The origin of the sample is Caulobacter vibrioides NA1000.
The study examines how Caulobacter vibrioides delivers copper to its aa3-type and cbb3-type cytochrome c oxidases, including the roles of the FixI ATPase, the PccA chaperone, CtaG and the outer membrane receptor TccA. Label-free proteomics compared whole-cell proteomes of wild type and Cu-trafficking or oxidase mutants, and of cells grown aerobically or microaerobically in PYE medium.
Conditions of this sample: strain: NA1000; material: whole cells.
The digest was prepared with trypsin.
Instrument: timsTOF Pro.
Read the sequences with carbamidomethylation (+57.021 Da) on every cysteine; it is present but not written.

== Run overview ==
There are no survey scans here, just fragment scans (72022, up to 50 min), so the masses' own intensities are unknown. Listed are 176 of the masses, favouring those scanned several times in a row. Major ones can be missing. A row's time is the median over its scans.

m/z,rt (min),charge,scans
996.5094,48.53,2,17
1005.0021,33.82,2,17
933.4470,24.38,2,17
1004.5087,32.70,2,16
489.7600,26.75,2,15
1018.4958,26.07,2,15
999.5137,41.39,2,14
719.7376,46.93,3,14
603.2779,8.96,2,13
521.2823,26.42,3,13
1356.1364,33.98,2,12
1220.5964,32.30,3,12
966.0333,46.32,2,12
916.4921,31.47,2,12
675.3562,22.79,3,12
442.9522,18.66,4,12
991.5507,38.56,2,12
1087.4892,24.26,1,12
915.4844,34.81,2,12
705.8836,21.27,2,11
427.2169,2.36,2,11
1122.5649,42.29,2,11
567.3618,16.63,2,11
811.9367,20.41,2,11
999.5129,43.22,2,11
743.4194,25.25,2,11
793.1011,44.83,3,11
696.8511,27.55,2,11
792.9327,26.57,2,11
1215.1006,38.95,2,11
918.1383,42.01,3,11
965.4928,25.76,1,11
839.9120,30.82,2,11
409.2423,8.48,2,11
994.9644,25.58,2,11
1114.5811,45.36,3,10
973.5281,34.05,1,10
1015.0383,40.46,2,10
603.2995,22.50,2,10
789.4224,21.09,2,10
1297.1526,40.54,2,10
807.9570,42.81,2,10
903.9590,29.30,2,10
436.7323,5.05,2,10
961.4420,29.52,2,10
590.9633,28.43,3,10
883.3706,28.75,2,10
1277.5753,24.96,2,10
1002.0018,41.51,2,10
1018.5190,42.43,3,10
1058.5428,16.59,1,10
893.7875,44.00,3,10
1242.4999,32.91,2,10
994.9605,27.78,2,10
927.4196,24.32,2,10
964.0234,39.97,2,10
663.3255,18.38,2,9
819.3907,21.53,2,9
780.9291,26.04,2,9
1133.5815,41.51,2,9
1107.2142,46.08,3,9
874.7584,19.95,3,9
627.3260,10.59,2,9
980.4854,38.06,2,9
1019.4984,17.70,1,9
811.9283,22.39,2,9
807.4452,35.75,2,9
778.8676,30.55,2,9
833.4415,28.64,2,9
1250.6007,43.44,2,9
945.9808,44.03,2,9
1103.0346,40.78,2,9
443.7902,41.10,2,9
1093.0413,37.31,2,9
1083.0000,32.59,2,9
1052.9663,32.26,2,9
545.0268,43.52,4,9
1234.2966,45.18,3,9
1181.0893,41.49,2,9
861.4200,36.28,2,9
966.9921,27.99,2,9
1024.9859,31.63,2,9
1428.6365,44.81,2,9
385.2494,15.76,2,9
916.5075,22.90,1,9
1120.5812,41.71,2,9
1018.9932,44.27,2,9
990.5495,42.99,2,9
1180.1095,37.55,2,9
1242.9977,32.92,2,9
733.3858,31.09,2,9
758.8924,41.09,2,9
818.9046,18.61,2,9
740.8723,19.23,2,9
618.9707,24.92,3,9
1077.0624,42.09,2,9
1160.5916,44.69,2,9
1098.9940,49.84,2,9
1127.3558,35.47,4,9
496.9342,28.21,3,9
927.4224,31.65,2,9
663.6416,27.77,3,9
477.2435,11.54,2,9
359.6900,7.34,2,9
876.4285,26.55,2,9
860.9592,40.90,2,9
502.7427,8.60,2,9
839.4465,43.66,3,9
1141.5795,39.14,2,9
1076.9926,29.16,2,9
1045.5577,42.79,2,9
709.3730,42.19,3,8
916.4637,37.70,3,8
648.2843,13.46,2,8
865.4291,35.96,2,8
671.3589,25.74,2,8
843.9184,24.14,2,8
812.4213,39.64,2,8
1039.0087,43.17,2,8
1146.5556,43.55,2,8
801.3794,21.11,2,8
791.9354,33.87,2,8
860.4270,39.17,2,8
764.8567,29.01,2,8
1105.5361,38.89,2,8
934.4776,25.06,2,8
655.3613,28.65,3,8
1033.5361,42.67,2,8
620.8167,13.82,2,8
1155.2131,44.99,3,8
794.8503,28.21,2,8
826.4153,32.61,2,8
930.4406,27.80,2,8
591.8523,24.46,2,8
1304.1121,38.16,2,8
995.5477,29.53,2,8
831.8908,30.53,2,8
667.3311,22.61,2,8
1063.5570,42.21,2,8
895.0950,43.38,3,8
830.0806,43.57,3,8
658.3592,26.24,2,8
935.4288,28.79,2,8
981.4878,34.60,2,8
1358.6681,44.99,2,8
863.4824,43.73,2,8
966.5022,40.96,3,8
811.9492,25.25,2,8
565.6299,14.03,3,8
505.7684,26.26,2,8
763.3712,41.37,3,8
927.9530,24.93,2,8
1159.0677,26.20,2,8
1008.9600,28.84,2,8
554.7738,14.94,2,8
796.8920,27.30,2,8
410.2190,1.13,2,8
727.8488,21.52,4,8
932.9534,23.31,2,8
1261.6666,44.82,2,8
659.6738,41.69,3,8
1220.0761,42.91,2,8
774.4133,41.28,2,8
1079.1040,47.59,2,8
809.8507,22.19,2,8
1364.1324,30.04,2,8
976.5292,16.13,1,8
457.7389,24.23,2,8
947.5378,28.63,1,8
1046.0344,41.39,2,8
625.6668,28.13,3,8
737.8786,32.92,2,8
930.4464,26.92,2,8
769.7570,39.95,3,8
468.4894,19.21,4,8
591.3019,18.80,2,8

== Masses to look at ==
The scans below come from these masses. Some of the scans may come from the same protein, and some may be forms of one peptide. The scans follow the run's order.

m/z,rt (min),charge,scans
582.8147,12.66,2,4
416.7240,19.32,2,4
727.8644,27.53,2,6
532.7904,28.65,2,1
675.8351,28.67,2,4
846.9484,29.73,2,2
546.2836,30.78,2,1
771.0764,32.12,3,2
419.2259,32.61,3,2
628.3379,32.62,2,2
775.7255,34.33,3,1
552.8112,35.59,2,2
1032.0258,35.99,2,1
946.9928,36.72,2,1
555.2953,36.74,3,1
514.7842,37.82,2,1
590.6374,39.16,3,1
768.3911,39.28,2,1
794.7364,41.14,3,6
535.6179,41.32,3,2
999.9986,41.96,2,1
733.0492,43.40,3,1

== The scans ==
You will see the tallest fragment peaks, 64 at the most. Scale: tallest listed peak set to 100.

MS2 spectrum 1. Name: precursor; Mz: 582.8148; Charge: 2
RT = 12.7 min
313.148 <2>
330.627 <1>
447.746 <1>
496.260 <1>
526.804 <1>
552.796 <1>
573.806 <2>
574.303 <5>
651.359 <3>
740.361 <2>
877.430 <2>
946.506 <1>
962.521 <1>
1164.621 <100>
Fragment matches: 447.746: y_7++; 496.260: b_5-H2O+; 573.806: p-H2O++; 574.303: p-NH3++; 651.359: y_5+; 740.361: b_7+; 877.430: b_8+; 1164.621: p+
Proposed peptide: GVNSRPEHIR
Confidence in the match: 90%
Source protein: Aldo/keto reductase family protein (CCNA_03097, A0A0H3CCD3)

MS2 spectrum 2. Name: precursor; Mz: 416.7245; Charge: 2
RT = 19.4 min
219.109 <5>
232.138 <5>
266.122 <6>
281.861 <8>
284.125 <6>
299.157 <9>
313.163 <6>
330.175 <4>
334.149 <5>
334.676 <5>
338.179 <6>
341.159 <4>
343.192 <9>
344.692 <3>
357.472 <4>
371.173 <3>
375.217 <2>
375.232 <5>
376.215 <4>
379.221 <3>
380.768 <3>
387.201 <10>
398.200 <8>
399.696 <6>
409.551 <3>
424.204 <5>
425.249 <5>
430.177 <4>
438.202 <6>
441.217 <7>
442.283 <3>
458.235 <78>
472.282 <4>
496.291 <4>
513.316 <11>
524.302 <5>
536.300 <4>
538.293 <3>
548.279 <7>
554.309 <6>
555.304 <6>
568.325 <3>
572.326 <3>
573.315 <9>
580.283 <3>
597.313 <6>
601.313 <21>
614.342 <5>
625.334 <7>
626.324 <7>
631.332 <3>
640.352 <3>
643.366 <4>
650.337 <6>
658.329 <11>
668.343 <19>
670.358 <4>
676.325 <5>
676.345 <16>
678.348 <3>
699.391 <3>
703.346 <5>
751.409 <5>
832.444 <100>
Fragment matches: 219.109: b_2+; 232.138: y_2+; 284.125: PEG internal; 299.157: y_5-NH3++; 334.676: y_6-NH3++; 343.192: y_6++; 375.217: b_3+; 441.217: y_4-NH3+; 458.235: y_4+; 573.315: a_5+; 597.313: y_5-NH3+; 601.313: b_5+; 614.342: y_5+; 658.329: b_6+; 668.343: y_6-NH3+; 832.444: p+
Proposed peptide: FARPEGR
Confidence in the match: 95%
Source protein: Autotransporter protein (CCNA_00290, A0A0H3C5K7)

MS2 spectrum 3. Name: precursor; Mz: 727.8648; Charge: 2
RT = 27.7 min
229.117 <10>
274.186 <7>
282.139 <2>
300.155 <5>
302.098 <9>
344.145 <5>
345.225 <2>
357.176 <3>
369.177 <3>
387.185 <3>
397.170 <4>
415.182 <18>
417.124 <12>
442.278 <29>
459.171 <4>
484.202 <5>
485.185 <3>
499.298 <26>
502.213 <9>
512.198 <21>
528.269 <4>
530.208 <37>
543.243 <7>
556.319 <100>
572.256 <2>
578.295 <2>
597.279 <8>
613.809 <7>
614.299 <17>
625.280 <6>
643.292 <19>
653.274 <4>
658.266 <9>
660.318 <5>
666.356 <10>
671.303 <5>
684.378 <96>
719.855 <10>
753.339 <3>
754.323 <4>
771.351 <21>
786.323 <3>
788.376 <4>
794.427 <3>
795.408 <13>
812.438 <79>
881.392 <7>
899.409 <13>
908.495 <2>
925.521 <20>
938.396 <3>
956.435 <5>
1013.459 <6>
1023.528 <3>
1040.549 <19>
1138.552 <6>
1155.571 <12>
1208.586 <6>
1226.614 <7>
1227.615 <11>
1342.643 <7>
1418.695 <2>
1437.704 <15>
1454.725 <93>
Fragment matches: 229.117: b_2+; 274.186: y_2+; 300.155: b_3+; 302.098: DAD internal; 344.145: DDL internal; 345.225: y_3+; 357.176: DLQ internal; 387.185: a_4+; 397.170: b_4-H2O+; 415.182: b_4+; 417.124: DADD internal; 442.278: y_4+; 499.298: y_5+; 502.213: a_5+; 512.198: b_5-H2O+; 530.208: b_5+; 556.319: y_6+; 578.295: y_11++; 613.809: y_12++; 625.280: b_6-H2O+; 643.292: b_6+; 684.378: y_7+; 753.339: b_7-H2O+; 754.323: b_7-NH3+; 771.351: b_7+; 795.408: y_8-NH3+; 812.438: y_8+; 881.392: b_8-H2O+; 899.409: b_8+; 908.495: y_9-NH3+; 925.521: y_9+; 956.435: b_9+; 1013.459: b_10+; 1023.528: y_10-NH3+; 1040.549: y_10+; 1138.552: y_11-NH3+; 1155.571: y_11+; 1226.614: y_12+; 1454.725: p+
Proposed peptide: LDADDLQQGGPAVR
Confidence in the match: 98%
Source protein: Autotransporter protein (CCNA_00290, A0A0H3C5K7)

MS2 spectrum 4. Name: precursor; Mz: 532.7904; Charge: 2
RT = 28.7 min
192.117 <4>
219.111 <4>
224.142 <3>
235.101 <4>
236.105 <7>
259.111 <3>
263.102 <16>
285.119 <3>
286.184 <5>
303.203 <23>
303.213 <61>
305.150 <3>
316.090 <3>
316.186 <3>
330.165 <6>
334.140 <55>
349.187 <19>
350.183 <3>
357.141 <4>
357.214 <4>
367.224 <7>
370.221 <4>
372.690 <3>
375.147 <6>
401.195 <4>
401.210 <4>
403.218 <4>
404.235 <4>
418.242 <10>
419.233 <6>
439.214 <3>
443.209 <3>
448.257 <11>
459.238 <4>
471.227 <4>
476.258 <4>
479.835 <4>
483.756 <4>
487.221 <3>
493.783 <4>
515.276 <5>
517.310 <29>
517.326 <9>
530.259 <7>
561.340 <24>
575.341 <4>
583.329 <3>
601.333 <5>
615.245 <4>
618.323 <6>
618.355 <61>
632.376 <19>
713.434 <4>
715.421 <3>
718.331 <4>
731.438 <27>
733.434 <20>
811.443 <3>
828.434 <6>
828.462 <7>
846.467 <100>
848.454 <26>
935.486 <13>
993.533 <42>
Fragment matches: 219.111: b_2+; 263.102: FD internal; 286.184: y_2-NH3+; 303.213: y_2+; 330.165: DLT internal; 334.140: b_3+; 357.214: y_6-H2O++; 401.210: y_3-NH3+; 418.242: y_3+; 517.310: y_4+; 530.259: b_5-H2O+; 601.333: y_5-NH3+; 618.355: y_5+; 713.434: y_6-H2O+; 731.438: y_6+; 828.462: y_7-H2O+; 846.467: y_7+; 993.533: y_8+
Proposed peptide: AFDLTVDKR
Confidence in the match: 99%
Source protein: Autotransporter protein (CCNA_00290, A0A0H3C5K7)

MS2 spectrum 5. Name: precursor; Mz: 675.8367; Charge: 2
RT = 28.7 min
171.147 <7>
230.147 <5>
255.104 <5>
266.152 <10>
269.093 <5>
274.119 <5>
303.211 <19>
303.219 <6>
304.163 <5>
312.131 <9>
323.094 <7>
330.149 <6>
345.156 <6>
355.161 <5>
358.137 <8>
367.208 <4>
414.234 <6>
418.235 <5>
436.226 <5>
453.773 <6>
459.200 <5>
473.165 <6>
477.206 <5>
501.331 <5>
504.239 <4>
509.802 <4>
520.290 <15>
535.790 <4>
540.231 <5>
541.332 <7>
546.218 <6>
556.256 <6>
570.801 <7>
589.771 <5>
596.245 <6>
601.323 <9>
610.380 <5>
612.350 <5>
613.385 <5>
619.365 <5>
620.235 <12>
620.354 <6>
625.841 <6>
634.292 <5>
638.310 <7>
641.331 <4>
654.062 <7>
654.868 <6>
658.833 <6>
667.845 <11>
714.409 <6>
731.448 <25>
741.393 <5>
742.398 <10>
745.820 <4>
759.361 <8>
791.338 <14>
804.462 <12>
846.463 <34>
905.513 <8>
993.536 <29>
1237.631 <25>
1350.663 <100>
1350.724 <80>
Against scan 4, the neutral mass is about 286.09 Da heavier. The peaks in common include that scan's y_2+, y_3+, y_6+, y_7+ and y_8+. Moved by the same mass: that scan's b_3+ to 620.235 (b_7+ here).
Fragment matches: 269.093: b_4-H2O+; 303.211: y_2+; 358.137: b_5+; 418.235: y_3+; 601.323: y_5-NH3+; 620.235: b_7+; 638.310: y_12-H2O++; 714.409: y_6-NH3+; 731.448: y_6+; 846.463: y_7+; 993.536: y_8+; 1350.663: p+
Proposed peptide: GGGDAFDLTVDKR
Confidence in the match: 90%
Source protein: Autotransporter protein (CCNA_00290, A0A0H3C5K7)

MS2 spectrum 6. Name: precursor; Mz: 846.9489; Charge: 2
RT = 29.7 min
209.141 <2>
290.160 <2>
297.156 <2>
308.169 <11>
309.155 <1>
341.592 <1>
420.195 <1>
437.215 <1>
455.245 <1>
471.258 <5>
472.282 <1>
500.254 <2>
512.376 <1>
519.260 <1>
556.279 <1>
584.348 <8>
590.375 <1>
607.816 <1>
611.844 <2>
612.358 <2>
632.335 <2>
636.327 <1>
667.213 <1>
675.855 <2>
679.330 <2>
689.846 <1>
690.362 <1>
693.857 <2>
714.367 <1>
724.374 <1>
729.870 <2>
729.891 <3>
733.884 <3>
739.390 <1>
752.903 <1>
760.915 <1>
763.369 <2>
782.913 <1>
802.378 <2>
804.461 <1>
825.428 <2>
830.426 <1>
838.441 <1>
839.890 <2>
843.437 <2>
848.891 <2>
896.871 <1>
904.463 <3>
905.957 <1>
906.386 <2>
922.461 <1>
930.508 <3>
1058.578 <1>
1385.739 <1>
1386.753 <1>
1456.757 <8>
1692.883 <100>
Fragment matches: 209.141: a_2+; 290.160: b_3-H2O+; 297.156: PQA internal; 308.169: b_3+; 437.215: b_9-H2O++; 471.258: y_4+; 584.348: y_5+; 636.327: y_12-NH3++; 724.374: b_14++; 763.369: b_7+; 802.378: b_8-H2O+; 838.441: p-NH3++; 930.508: y_9+; 1058.578: y_10+; 1385.739: y_13+; 1386.753: y_13+ 13C; 1456.757: y_14+; 1692.883: p+
Proposed peptide: HVAPTEQGAAFLPQAR
Confidence in the match: 90%
Source protein: Transcriptional regulator CztR (cztR, A0A0H3CDL3)

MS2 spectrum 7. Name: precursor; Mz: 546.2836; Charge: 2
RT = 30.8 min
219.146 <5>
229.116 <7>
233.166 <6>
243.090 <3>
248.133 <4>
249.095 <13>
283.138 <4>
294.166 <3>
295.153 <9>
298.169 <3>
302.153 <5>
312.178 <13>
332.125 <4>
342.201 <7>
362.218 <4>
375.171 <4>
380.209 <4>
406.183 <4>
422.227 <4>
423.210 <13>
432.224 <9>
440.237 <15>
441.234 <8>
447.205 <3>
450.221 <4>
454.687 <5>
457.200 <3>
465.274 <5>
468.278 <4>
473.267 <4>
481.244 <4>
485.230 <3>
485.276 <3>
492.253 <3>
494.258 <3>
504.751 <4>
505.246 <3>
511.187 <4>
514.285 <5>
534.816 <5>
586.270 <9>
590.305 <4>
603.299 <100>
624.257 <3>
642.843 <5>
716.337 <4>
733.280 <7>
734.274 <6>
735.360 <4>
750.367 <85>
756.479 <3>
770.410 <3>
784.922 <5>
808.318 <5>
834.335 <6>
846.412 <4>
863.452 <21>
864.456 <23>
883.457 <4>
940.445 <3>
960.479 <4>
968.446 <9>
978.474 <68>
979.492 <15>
Fragment matches: 229.116: b_2+; 294.166: y_2-H2O+; 295.153: y_2-NH3+; 302.153: y_4++; 312.178: y_2+; 342.201: b_3+; 422.227: y_3-H2O+; 423.210: y_3-NH3+; 432.224: y_6++; 440.237: y_3+; 450.221: b_7-H2O++; 586.270: y_4-NH3+; 603.299: y_4+; 750.367: y_5+; 863.452: y_6+; 864.456: y_6+ 13C; 978.474: y_7+
Proposed peptide: IDLFYQHR
Confidence in the match: 99%
Source protein: Aldo/keto reductase family protein (CCNA_03097, A0A0H3CCD3)

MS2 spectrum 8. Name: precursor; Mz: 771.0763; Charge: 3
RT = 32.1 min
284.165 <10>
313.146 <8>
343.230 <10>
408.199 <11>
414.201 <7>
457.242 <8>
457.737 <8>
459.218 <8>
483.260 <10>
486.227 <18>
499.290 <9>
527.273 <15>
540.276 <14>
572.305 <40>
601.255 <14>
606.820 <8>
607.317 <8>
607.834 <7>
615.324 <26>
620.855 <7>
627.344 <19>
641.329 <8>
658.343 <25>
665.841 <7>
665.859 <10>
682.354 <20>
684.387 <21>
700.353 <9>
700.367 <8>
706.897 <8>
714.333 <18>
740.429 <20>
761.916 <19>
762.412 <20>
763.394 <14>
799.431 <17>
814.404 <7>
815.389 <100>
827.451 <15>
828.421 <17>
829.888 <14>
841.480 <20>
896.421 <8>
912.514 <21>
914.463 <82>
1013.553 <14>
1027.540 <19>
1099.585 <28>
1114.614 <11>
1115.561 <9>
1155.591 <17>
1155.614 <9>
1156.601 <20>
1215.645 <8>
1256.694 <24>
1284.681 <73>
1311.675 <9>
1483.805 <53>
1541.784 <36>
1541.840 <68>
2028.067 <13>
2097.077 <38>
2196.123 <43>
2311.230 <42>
Fragment matches: 408.199: y_7++; 457.737: y_8++; 486.227: y_4+; 601.255: y_5+; 607.317: b_13++; 658.343: b_7+; 714.333: y_6+; 763.394: y_15++; 799.431: b_17++; 815.389: y_7+; 827.451: y_16++; 914.463: y_8+; 1027.540: y_9+; 1099.585: y_22++; 1155.591: y_11+; 1156.601: b_12+; 1284.681: b_14+; 2028.067: b_21+; 2097.077: y_21+
Proposed peptide: ITADGSIKPTTAGAIVTIDSN[Deamidated]HK
Confidence in the match: 95%
Source protein: Autotransporter protein (CCNA_00290, A0A0H3C5K7)

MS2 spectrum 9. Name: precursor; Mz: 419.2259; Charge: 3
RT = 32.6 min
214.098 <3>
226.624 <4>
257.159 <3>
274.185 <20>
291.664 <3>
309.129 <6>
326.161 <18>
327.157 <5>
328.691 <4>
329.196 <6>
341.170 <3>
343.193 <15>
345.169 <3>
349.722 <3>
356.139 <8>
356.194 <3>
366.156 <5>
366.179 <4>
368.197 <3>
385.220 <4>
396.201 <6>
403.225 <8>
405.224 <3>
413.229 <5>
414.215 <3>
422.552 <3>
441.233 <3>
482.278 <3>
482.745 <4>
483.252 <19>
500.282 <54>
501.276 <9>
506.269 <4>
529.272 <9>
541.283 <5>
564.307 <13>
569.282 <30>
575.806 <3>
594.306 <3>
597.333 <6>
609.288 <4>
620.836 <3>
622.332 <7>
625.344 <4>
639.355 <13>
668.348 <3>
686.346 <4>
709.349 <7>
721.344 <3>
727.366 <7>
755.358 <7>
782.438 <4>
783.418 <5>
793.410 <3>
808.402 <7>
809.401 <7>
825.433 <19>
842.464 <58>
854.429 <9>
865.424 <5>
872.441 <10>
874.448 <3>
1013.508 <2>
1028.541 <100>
Fragment matches: 257.159: y_2-NH3+; 274.185: y_2+; 328.691: y_5++; 385.220: y_3-H2O+; 396.201: b_3-H2O+; 403.225: y_3+; 413.229: p-H2O+++; 414.215: b_3+; 482.278: y_4-H2O+; 482.745: b_7-H2O++; 483.252: y_4-NH3+; 500.282: y_4+; 541.283: b_8++; 564.307: y_8++; 569.282: WRPE internal; 639.355: y_5-NH3+; 825.433: y_6-NH3+; 842.464: y_6+; 1028.541: y_7+
Proposed peptide: QVWWRPEVR
Confidence in the match: 99%
Source protein: Autotransporter protein (CCNA_00290, A0A0H3C5K7)

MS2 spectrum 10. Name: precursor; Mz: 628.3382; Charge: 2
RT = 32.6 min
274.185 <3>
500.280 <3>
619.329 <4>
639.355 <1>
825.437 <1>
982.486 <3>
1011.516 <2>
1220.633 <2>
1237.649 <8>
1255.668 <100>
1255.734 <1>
Fragment matches: 274.185: y_2+; 500.280: y_4+; 619.329: p-H2O++; 639.355: y_5-NH3+; 825.437: y_6-NH3+; 982.486: b_7+; 1011.516: y_7-NH3+; 1255.668: p+
Proposed peptide: QVWWRPEVR
Confidence in the match: 90%
Source protein: Autotransporter protein (CCNA_00290, A0A0H3C5K7)

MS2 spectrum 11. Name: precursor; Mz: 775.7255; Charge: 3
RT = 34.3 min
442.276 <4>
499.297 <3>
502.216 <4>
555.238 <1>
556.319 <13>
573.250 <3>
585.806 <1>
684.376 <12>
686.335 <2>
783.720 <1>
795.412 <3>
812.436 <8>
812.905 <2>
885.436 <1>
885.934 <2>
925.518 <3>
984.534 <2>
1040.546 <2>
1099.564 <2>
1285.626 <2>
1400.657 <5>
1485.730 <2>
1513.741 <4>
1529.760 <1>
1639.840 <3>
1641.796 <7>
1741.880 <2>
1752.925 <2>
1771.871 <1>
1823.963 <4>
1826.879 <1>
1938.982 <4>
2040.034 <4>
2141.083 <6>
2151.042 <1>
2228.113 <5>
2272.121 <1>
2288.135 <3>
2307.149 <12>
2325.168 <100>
Against scan 3, the neutral mass is about 870.44 Da heavier. Recurring here: that scan's y_4+, y_5+, y_6+, y_7+, y_8+, y_9+ and y_10+. Shifted by that mass: that scan's b_2+ to 1099.564 (b_11+ here), b_4+ to 1285.626 (b_13+ here), b_5+ to 1400.657 (b_14+ here), b_6+ to 1513.741 (b_15+ here), b_7+ to 1641.796 (b_16+ here).
Fragment matches: 442.276: y_4+; 499.297: y_5+; 502.216: b_5+; 555.238: b_6-H2O+; 556.319: y_6+; 573.250: b_6+; 585.806: b_12++; 684.376: y_7+; 686.335: b_7+; 795.412: y_8-NH3+; 812.436: y_8+; 885.436: b_17++; 885.934: b_17++ 13C; 925.518: y_9+; 984.534: b_10+; 1040.546: y_10+; 1099.564: b_11+; 1285.626: b_13+; 1400.657: b_14+; 1513.741: b_15+; 1639.840: y_16+; 1641.796: b_16+; 1752.925: y_17+; 1823.963: y_18+; 1826.879: b_18+; 1938.982: y_19+; 2040.034: y_20+; 2141.083: y_21+; 2151.042: b_22+; 2228.113: y_22+; 2325.168: p+
Proposed peptide: PSTTDALGKLDADDLQQGGPAVR
Confidence in the match: 99%
Source protein: Autotransporter protein (CCNA_00290, A0A0H3C5K7)

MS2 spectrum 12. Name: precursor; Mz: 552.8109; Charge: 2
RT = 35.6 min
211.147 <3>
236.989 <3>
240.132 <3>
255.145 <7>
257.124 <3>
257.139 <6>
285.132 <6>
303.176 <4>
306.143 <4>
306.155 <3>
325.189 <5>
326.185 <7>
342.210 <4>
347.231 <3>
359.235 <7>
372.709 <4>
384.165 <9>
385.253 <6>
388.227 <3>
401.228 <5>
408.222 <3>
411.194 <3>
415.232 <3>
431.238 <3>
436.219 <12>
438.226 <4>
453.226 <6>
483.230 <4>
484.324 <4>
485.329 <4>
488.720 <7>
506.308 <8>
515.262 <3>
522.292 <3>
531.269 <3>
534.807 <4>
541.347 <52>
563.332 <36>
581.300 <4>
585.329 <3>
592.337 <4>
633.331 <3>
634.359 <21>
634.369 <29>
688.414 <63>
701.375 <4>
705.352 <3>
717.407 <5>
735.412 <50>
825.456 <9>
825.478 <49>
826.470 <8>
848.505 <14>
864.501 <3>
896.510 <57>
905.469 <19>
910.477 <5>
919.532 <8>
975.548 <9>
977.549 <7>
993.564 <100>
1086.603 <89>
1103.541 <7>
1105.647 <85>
Fragment matches: 257.124: b_3+; 342.210: y_3-NH3+; 359.235: y_3+; 506.308: y_4+; 563.332: y_5+; 581.300: b_7-H2O+; 634.369: y_6+; 717.407: y_7-H2O+; 735.412: y_7+; 848.505: y_8+; 919.532: y_9+
Proposed peptide: QGALTAGFALR
Confidence in the match: 99%
Source protein: Autotransporter protein (CCNA_00290, A0A0H3C5K7)

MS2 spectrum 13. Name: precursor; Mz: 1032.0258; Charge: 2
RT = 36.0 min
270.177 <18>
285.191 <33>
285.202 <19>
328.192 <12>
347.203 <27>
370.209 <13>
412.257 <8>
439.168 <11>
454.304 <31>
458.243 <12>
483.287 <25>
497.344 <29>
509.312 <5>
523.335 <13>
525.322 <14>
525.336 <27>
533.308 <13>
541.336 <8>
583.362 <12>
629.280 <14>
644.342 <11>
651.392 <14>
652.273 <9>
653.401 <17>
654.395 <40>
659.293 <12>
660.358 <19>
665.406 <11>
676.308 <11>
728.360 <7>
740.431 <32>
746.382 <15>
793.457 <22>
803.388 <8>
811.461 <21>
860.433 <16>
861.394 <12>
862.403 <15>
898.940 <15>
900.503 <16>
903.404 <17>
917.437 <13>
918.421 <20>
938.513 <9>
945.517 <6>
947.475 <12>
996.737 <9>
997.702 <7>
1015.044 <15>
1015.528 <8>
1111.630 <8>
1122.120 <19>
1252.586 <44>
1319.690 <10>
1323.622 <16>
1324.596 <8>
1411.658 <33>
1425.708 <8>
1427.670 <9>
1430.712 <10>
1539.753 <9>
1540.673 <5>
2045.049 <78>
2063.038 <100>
Fragment matches: 270.177: b_3+; 347.203: y_3+; 454.304: b_5+; 497.344: a_6+; 525.336: b_6+; 533.308: y_5+; 653.401: b_8+; 728.360: y_8-H2O+; 740.431: b_9+; 746.382: y_8+; 793.457: b_10-H2O+; 811.461: b_10+; 860.433: y_9+; 917.437: y_10+; 1252.586: y_13+; 1323.622: y_14+; 1425.708: b_17-H2O+; 2063.038: p+
Proposed peptide: GLVIAAGASATSFGNS[Dehydrated]GSVSATR
Confidence in the match: 45%
Other candidates: GLVIAAGASATSFGNSGS[Dehydrated]VSATR 30%; GLVIAAGASATSFGNSGSVS[Dehydrated]ATR 10%
Localization is not certain.
Source protein: Autotransporter protein (CCNA_00290, A0A0H3C5K7)

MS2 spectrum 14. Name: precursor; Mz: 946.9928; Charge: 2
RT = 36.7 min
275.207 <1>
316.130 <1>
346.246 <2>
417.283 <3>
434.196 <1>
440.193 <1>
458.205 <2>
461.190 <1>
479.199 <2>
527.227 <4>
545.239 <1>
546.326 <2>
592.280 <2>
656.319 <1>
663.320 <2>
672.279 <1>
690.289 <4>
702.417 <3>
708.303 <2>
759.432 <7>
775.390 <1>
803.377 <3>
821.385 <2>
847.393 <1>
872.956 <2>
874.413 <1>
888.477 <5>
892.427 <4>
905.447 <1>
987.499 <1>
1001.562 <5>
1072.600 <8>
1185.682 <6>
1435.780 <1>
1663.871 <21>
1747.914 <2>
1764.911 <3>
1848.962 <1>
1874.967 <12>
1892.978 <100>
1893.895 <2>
Fragment matches: 275.207: y_2+; 316.130: PMS internal; 346.246: y_3+; 417.283: y_4+; 440.193: b_5-H2O+; 458.205: b_5+; 479.199: PMSY internal; 527.227: b_6-H2O+; 545.239: b_6+; 546.326: y_5+; 592.280: PMSYL internal; 663.320: PMSYLA internal; 690.289: b_7-H2O+; 702.417: y_7+; 708.303: b_7+; 759.432: y_8+; 803.377: b_8-H2O+; 821.385: b_8+; 874.413: b_9-H2O+; 888.477: y_9+; 892.427: b_9+; 987.499: b_10-H2O+; 1001.562: y_10+; 1072.600: y_11+; 1185.682: y_12+; 1435.780: y_14+; 1663.871: y_16+; 1764.911: y_17+; 1892.978: p+
Proposed peptide: AGTPMSYLALEGGVEAAKK
Confidence in the match: 99%
Source protein: Autotransporter protein (CCNA_00290, A0A0H3C5K7)

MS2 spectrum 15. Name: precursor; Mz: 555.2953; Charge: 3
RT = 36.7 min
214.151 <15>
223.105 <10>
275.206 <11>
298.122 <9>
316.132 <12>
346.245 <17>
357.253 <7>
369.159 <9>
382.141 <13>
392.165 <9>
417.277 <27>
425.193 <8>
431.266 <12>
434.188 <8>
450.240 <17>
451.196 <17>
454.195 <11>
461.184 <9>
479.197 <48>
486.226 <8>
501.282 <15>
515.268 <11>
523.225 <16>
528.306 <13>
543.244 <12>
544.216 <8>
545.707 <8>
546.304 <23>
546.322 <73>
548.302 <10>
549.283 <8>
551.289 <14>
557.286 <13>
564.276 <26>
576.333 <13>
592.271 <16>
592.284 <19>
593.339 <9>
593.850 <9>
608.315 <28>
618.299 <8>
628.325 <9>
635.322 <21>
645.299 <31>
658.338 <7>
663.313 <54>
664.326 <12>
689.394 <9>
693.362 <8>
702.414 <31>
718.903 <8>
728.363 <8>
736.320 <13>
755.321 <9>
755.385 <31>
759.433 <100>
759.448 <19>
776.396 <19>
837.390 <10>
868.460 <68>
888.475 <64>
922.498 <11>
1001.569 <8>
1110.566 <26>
Relative to scan 14, the neutral mass is about 229.11 Da lighter. Shared peaks include scan 14's y_2+, y_3+, y_4+, y_5+, y_7+, y_8+, y_9+ and y_10+. Shifted by that mass: that scan's b_6+ to 316.132 (b_3+ here), b_7+ to 479.197 (b_4+ here), b_8+ to 592.284 (b_5+ here), b_9+ to 663.313 (b_6+ here).
Fragment matches: 275.206: y_2+; 298.122: b_3-H2O+; 316.132: b_3+; 346.245: y_3+; 382.141: MSY internal; 417.277: y_4+; 451.196: a_4+; 461.184: b_4-H2O+; 479.197: b_4+; 501.282: y_10++; 528.306: y_5-H2O+; 546.322: y_5+; 549.283: p-H2O+++; 592.284: b_5+; 593.339: y_12++; 635.322: a_6+; 645.299: b_6-H2O+; 663.313: b_6+; 702.414: y_7+; 759.433: y_8+; 776.396: b_7+; 888.475: y_9+; 1001.569: y_10+
Proposed peptide: PMSYLALEGGVEAAKK
Confidence in the match: 99%
Source protein: Autotransporter protein (CCNA_00290, A0A0H3C5K7)

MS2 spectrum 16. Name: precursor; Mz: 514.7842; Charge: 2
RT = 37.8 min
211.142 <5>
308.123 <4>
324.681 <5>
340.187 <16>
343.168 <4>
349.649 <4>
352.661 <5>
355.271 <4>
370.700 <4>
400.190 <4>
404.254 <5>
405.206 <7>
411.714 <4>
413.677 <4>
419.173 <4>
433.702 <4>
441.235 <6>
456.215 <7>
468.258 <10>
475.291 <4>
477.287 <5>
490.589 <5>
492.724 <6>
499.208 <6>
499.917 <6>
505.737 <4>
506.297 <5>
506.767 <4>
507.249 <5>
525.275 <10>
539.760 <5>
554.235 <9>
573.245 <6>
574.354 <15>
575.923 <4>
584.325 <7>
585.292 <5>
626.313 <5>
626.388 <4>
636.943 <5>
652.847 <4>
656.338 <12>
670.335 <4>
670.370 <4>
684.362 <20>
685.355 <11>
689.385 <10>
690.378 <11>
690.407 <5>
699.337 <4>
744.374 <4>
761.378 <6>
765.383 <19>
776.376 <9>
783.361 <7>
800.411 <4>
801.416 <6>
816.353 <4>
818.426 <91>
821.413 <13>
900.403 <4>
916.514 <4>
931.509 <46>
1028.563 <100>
Fragment matches: 211.142: b_2+; 340.187: b_3+; 404.254: y_4+; 475.291: y_5+; 574.354: y_6+; 689.385: y_7+; 765.383: b_8-H2O+; 800.411: y_8-H2O+; 818.426: y_8+; 931.509: y_9+; 1028.563: p+
Proposed peptide: PIEDVAGTVK
Confidence in the match: 99%
Source protein: Aldo/keto reductase family protein (CCNA_03097, A0A0H3CCD3)

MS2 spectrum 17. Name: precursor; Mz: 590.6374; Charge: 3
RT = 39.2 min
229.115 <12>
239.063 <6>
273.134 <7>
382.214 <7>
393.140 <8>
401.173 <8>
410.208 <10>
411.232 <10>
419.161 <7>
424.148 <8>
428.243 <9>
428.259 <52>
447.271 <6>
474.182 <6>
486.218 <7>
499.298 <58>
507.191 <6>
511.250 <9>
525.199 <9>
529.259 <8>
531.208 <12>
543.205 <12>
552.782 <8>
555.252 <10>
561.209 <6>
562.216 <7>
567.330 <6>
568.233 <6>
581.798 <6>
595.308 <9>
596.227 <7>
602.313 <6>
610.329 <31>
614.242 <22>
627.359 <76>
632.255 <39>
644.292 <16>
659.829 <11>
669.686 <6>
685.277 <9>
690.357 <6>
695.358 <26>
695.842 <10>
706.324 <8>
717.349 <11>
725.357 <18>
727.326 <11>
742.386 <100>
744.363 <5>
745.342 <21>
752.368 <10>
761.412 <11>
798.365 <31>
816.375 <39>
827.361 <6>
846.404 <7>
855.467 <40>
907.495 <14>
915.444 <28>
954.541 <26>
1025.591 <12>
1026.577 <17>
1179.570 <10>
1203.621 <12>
Fragment matches: 411.232: y_4-NH3+; 428.243: y_8++; 428.259: y_4+; 499.298: y_5+; 543.205: b_6-H2O+; 561.209: b_6+; 610.329: y_6-NH3+; 614.242: b_7-H2O+; 627.359: y_6+; 632.255: b_7+; 725.357: y_7-NH3+; 727.326: b_8-H2O+; 742.386: y_7+; 745.342: b_8+; 798.365: b_9-H2O+; 816.375: b_9+; 855.467: y_8+; 915.444: b_10+; 954.541: y_9+; 1025.591: y_10+
Proposed peptide: TGETGDAIAVLDQAGT[Dehydrated]LR
Confidence in the match: 85%
Source protein: Autotransporter protein (CCNA_00290, A0A0H3C5K7)

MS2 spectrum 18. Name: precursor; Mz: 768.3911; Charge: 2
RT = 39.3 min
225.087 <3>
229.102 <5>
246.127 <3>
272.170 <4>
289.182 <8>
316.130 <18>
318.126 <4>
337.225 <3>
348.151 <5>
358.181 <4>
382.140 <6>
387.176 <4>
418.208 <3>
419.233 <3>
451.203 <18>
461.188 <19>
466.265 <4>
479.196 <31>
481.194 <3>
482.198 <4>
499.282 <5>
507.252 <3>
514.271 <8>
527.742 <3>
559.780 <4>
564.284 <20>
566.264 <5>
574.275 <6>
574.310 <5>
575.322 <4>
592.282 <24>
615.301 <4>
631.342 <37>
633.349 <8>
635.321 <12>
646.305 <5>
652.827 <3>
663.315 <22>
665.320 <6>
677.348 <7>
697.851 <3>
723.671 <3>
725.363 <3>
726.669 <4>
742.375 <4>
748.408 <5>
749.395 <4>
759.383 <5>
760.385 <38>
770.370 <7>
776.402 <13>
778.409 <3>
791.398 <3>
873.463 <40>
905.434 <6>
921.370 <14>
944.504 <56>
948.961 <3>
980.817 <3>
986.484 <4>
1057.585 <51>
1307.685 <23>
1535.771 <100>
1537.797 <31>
Relative to scan 15, the neutral mass is about 128.10 Da lighter. Shared peaks include that scan's b_3+, b_4+, b_5+, b_6+ and b_7+. Moved by the same mass: that scan's y_4+ to 289.182 (y_3+ here), y_7+ to 574.310 (y_6+ here), y_8+ to 631.342 (y_7+ here), y_9+ to 760.385 (y_8+ here), y_10+ to 873.463 (y_9+ here).
Fragment matches: 229.102: b_2+; 289.182: y_3+; 316.130: b_3+; 382.140: MSY internal; 451.203: a_4+; 461.188: b_4-H2O+; 479.196: b_4+; 499.282: y_5-H2O+; 564.284: a_5+; 574.275: b_5-H2O+; 574.310: y_6+; 592.282: b_5+; 631.342: y_7+; 635.321: a_6+; 663.315: b_6+; 742.375: y_8-H2O+; 748.408: a_7+; 759.383: p-H2O++; 760.385: y_8+; 776.402: b_7+; 873.463: y_9+; 905.434: b_8+; 944.504: y_10+; 1057.585: y_11+; 1307.685: y_13+; 1535.771: p+
Proposed peptide: PMSYLALEGGVEAAK
Confidence in the match: 99%
Source protein: Autotransporter protein (CCNA_00290, A0A0H3C5K7)

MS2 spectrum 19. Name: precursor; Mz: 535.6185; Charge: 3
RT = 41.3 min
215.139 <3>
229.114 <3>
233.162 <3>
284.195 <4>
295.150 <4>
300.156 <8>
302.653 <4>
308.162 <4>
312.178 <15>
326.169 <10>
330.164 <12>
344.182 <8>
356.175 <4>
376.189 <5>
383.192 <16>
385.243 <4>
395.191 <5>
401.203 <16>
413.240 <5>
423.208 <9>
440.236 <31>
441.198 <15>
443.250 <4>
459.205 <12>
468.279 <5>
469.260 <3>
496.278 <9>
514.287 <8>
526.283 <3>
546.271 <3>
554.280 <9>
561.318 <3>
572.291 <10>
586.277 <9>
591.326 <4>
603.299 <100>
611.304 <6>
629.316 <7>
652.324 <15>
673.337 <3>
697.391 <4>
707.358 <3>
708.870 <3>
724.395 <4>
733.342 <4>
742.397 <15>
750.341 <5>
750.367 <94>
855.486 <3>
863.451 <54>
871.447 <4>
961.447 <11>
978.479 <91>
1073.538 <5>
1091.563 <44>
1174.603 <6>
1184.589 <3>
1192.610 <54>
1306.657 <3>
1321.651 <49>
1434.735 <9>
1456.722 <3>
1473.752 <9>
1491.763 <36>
Against scan 7, the neutral mass is about 513.28 Da heavier. Recurring here: scan 7's y_2+, y_3+, y_4+, y_5+, y_6+ and y_7+. Moved by the same mass: scan 7's b_2+ to 742.397 (b_7+ here), b_3+ to 855.486 (b_8+ here).
Fragment matches: 215.139: TI internal; 284.195: b_3+; 295.150: y_2-NH3+; 300.156: GIE internal; 312.178: y_2+; 326.169: IET-H2O internal; 330.164: TID internal; 344.182: IET internal; 376.189: DLF internal; 385.243: a_4+; 401.203: GIET internal; 413.240: b_4+; 423.208: y_3-NH3+; 440.236: y_3+; 443.250: TIDL internal; 459.205: ETID internal; 496.278: b_5-H2O+; 514.287: b_5+; 586.277: y_4-NH3+; 603.299: y_4+; 652.324: y_10-H2O++; 707.358: b_12-NH3++; 708.870: y_11-H2O++; 733.342: y_5-NH3+; 742.397: b_7+; 750.367: y_5+; 855.486: b_8+; 863.451: y_6+; 961.447: y_7-NH3+; 978.479: y_7+; 1091.563: y_8+; 1174.603: y_9-H2O+; 1192.610: y_9+; 1321.651: y_10+; 1434.735: y_11+; 1473.752: y_12-H2O+; 1491.763: y_12+
Proposed peptide: LGIETIDLFYQHR
Confidence in the match: 99%
Source protein: Aldo/keto reductase family protein (CCNA_03097, A0A0H3CCD3)

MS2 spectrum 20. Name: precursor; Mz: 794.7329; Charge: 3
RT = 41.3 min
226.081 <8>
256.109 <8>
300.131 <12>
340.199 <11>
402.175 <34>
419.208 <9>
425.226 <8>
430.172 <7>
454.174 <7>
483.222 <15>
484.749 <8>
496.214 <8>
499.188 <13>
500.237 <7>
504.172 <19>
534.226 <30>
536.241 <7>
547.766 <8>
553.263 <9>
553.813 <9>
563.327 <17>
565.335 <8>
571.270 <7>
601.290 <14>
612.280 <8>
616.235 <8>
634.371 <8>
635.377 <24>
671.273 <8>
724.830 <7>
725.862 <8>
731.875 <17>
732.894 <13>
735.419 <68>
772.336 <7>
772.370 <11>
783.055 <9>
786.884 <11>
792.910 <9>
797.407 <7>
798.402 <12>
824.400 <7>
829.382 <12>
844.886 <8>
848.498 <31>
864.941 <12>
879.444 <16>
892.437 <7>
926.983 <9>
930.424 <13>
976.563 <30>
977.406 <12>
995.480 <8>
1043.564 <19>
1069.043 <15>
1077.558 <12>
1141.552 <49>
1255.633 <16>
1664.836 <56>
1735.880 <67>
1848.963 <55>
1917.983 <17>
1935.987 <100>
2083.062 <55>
Against scan 12, the neutral mass is about 1277.57 Da heavier. Recurring here: that scan's y_5+, y_6+, y_7+ and y_8+.
Fragment matches: 300.131: b_4+; 430.172: b_5-NH3+; 534.226: b_6+; 563.327: y_5+; 634.371: y_6+; 731.875: y_14++; 735.419: y_7+; 772.370: b_9-NH3+; 797.407: y_15++; 824.400: b_17++; 848.498: y_8+; 930.424: b_20-NH3++; 976.563: y_10+; 1069.043: y_21-NH3++; 1077.558: y_21++; 1664.836: y_16+; 1735.880: y_17+; 1848.963: y_18+; 1917.983: y_19-H2O+; 1935.987: y_19+; 2083.062: y_20+
Proposed peptide: GGNAFSLAAMDDKQGALTAGFALR
Confidence in the match: 99%
Source protein: Autotransporter protein (CCNA_00290, A0A0H3C5K7)

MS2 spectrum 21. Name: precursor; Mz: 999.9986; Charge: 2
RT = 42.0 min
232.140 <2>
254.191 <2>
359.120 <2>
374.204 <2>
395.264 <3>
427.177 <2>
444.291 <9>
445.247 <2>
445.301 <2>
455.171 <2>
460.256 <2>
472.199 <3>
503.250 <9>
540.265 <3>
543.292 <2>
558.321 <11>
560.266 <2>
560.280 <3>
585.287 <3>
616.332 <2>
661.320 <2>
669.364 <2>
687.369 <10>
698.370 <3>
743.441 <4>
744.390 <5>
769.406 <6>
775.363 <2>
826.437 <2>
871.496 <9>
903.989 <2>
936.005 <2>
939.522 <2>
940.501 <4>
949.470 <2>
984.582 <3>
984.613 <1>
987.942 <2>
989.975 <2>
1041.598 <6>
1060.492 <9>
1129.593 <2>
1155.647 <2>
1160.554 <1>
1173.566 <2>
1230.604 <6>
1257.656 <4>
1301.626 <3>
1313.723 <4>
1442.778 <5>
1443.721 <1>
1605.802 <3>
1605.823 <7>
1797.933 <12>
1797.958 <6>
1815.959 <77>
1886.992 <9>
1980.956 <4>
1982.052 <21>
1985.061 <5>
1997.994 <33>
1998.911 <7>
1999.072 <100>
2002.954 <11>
Fragment matches: 455.171: b_4-NH3+; 460.256: y_4+; 472.199: b_4+; 585.287: b_5+; 698.370: b_6+; 769.406: b_7+; 826.437: b_8+; 939.522: b_9+; 1060.492: y_10+; 1173.566: y_11+; 1230.604: y_12+; 1301.626: y_13+
Proposed peptide: LNDEILAGLGADDIEGEVR
Confidence in the match: 90%
Source protein: Transcriptional regulator CztR (cztR, A0A0H3CDL3)
Apparently also in the isolation window: IAPIYEGTNGIQAIDLVGR [z=2] - 232.140: y_2+; 395.264: b_4+; 444.291: y_4+; 687.369: b_6+; 743.441: y_7+; 744.390: b_7+; 871.496: y_8+; 984.582: y_9+; 1041.598: y_10+; 1129.593: b_11+; 1155.647: y_11+; 1313.723: y_13+; 1605.823: y_15+; 1815.959: y_17+; 1886.992: y_18+

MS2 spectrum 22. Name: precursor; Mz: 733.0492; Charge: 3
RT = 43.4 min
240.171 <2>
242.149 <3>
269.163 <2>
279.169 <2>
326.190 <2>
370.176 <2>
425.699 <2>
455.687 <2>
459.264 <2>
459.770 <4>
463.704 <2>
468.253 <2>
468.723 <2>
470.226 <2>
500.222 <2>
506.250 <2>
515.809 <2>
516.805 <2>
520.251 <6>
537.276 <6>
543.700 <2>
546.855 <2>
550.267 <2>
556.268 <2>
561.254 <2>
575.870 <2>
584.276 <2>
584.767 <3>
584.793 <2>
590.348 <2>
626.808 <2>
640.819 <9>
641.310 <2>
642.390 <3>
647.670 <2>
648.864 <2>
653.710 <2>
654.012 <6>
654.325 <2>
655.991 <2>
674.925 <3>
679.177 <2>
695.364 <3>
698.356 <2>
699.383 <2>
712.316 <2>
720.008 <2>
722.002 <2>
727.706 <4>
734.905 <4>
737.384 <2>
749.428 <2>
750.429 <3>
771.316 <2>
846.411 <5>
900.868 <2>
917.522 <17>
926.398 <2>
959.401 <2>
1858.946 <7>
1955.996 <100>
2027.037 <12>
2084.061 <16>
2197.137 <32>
Fragment matches: 242.149: b_3+; 459.264: y_9++; 515.809: y_10++; 520.251: y_5-NH3+; 537.276: y_5+; 584.276: b_11++; 640.819: b_12++; 749.428: y_7+; 917.522: y_9+; 1858.946: y_17+; 1955.996: y_18+; 2027.037: y_19+; 2084.061: y_20+; 2197.137: p+
Proposed peptide: LGAPEDFATQHLPAVLGSFAR
Confidence in the match: 90%
Source protein: Transcriptional regulator CztR (cztR, A0A0H3CDL3)

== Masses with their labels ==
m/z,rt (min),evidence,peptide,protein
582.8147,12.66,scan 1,GVNSRPEHIR,Aldo/keto reductase family protein (A0A0H3CCD3)
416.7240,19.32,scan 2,FARPEGR,Autotransporter protein (A0A0H3C5K7)
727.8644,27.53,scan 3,LDADDLQQGGPAVR,Autotransporter protein (A0A0H3C5K7)
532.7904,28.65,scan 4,AFDLTVDKR,Autotransporter protein (A0A0H3C5K7)
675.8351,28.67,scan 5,GGGDAFDLTVDKR,Autotransporter protein (A0A0H3C5K7)
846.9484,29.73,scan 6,HVAPTEQGAAFLPQAR,cztR
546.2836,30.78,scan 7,IDLFYQHR,Aldo/keto reductase family protein (A0A0H3CCD3)
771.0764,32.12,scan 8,ITADGSIKPTTAGAIVTIDSN[Deamidated]HK,Autotransporter protein (A0A0H3C5K7)
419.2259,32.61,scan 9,QVWWRPEVR,Autotransporter protein (A0A0H3C5K7)
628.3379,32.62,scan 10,QVWWRPEVR,Autotransporter protein (A0A0H3C5K7)
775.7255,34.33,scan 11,PSTTDALGKLDADDLQQGGPAVR,Autotransporter protein (A0A0H3C5K7)
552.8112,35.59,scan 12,QGALTAGFALR,Autotransporter protein (A0A0H3C5K7)
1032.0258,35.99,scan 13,GLVIAAGASATSFGNS[Dehydrated]GSVSATR (site uncertain),Autotransporter protein (A0A0H3C5K7)
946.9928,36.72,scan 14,AGTPMSYLALEGGVEAAKK,Autotransporter protein (A0A0H3C5K7)
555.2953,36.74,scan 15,PMSYLALEGGVEAAKK,Autotransporter protein (A0A0H3C5K7)
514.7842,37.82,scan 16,PIEDVAGTVK,Aldo/keto reductase family protein (A0A0H3CCD3)
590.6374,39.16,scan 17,TGETGDAIAVLDQAGT[Dehydrated]LR,Autotransporter protein (A0A0H3C5K7)
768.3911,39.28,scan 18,PMSYLALEGGVEAAK,Autotransporter protein (A0A0H3C5K7)
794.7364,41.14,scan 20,GGNAFSLAAMDDKQGALTAGFALR,Autotransporter protein (A0A0H3C5K7)
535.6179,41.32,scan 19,LGIETIDLFYQHR,Aldo/keto reductase family protein (A0A0H3CCD3)
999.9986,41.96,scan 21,LNDEILAGLGADDIEGEVR,cztR
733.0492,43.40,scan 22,LGAPEDFATQHLPAVLGSFAR,cztR

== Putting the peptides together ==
- Scans 1, 7, 16 and 19: 4 peptides of Aldo/keto reductase family protein (CCNA_03097, A0A0H3CCD3). These scans cover residues 100-109, 119-131 and 137-146 of its 333 residues.
- Scans 2, 3, 4, 5, 8, 9, 10, 11, 12, 13, 14, 15, 17, 18 and 20: 14 peptides of Autotransporter protein (CCNA_00290, A0A0H3C5K7). These scans cover residues 55-77, 250-272, 434-474, 948-954, 969-981, 1001-1009 and 1029-1071 of its 1085 residues.
- Scans 6, 21 and 22: 3 peptides of Transcriptional regulator CztR (cztR, A0A0H3CDL3). These scans cover residues 60-75 and 80-119 of its 301 residues.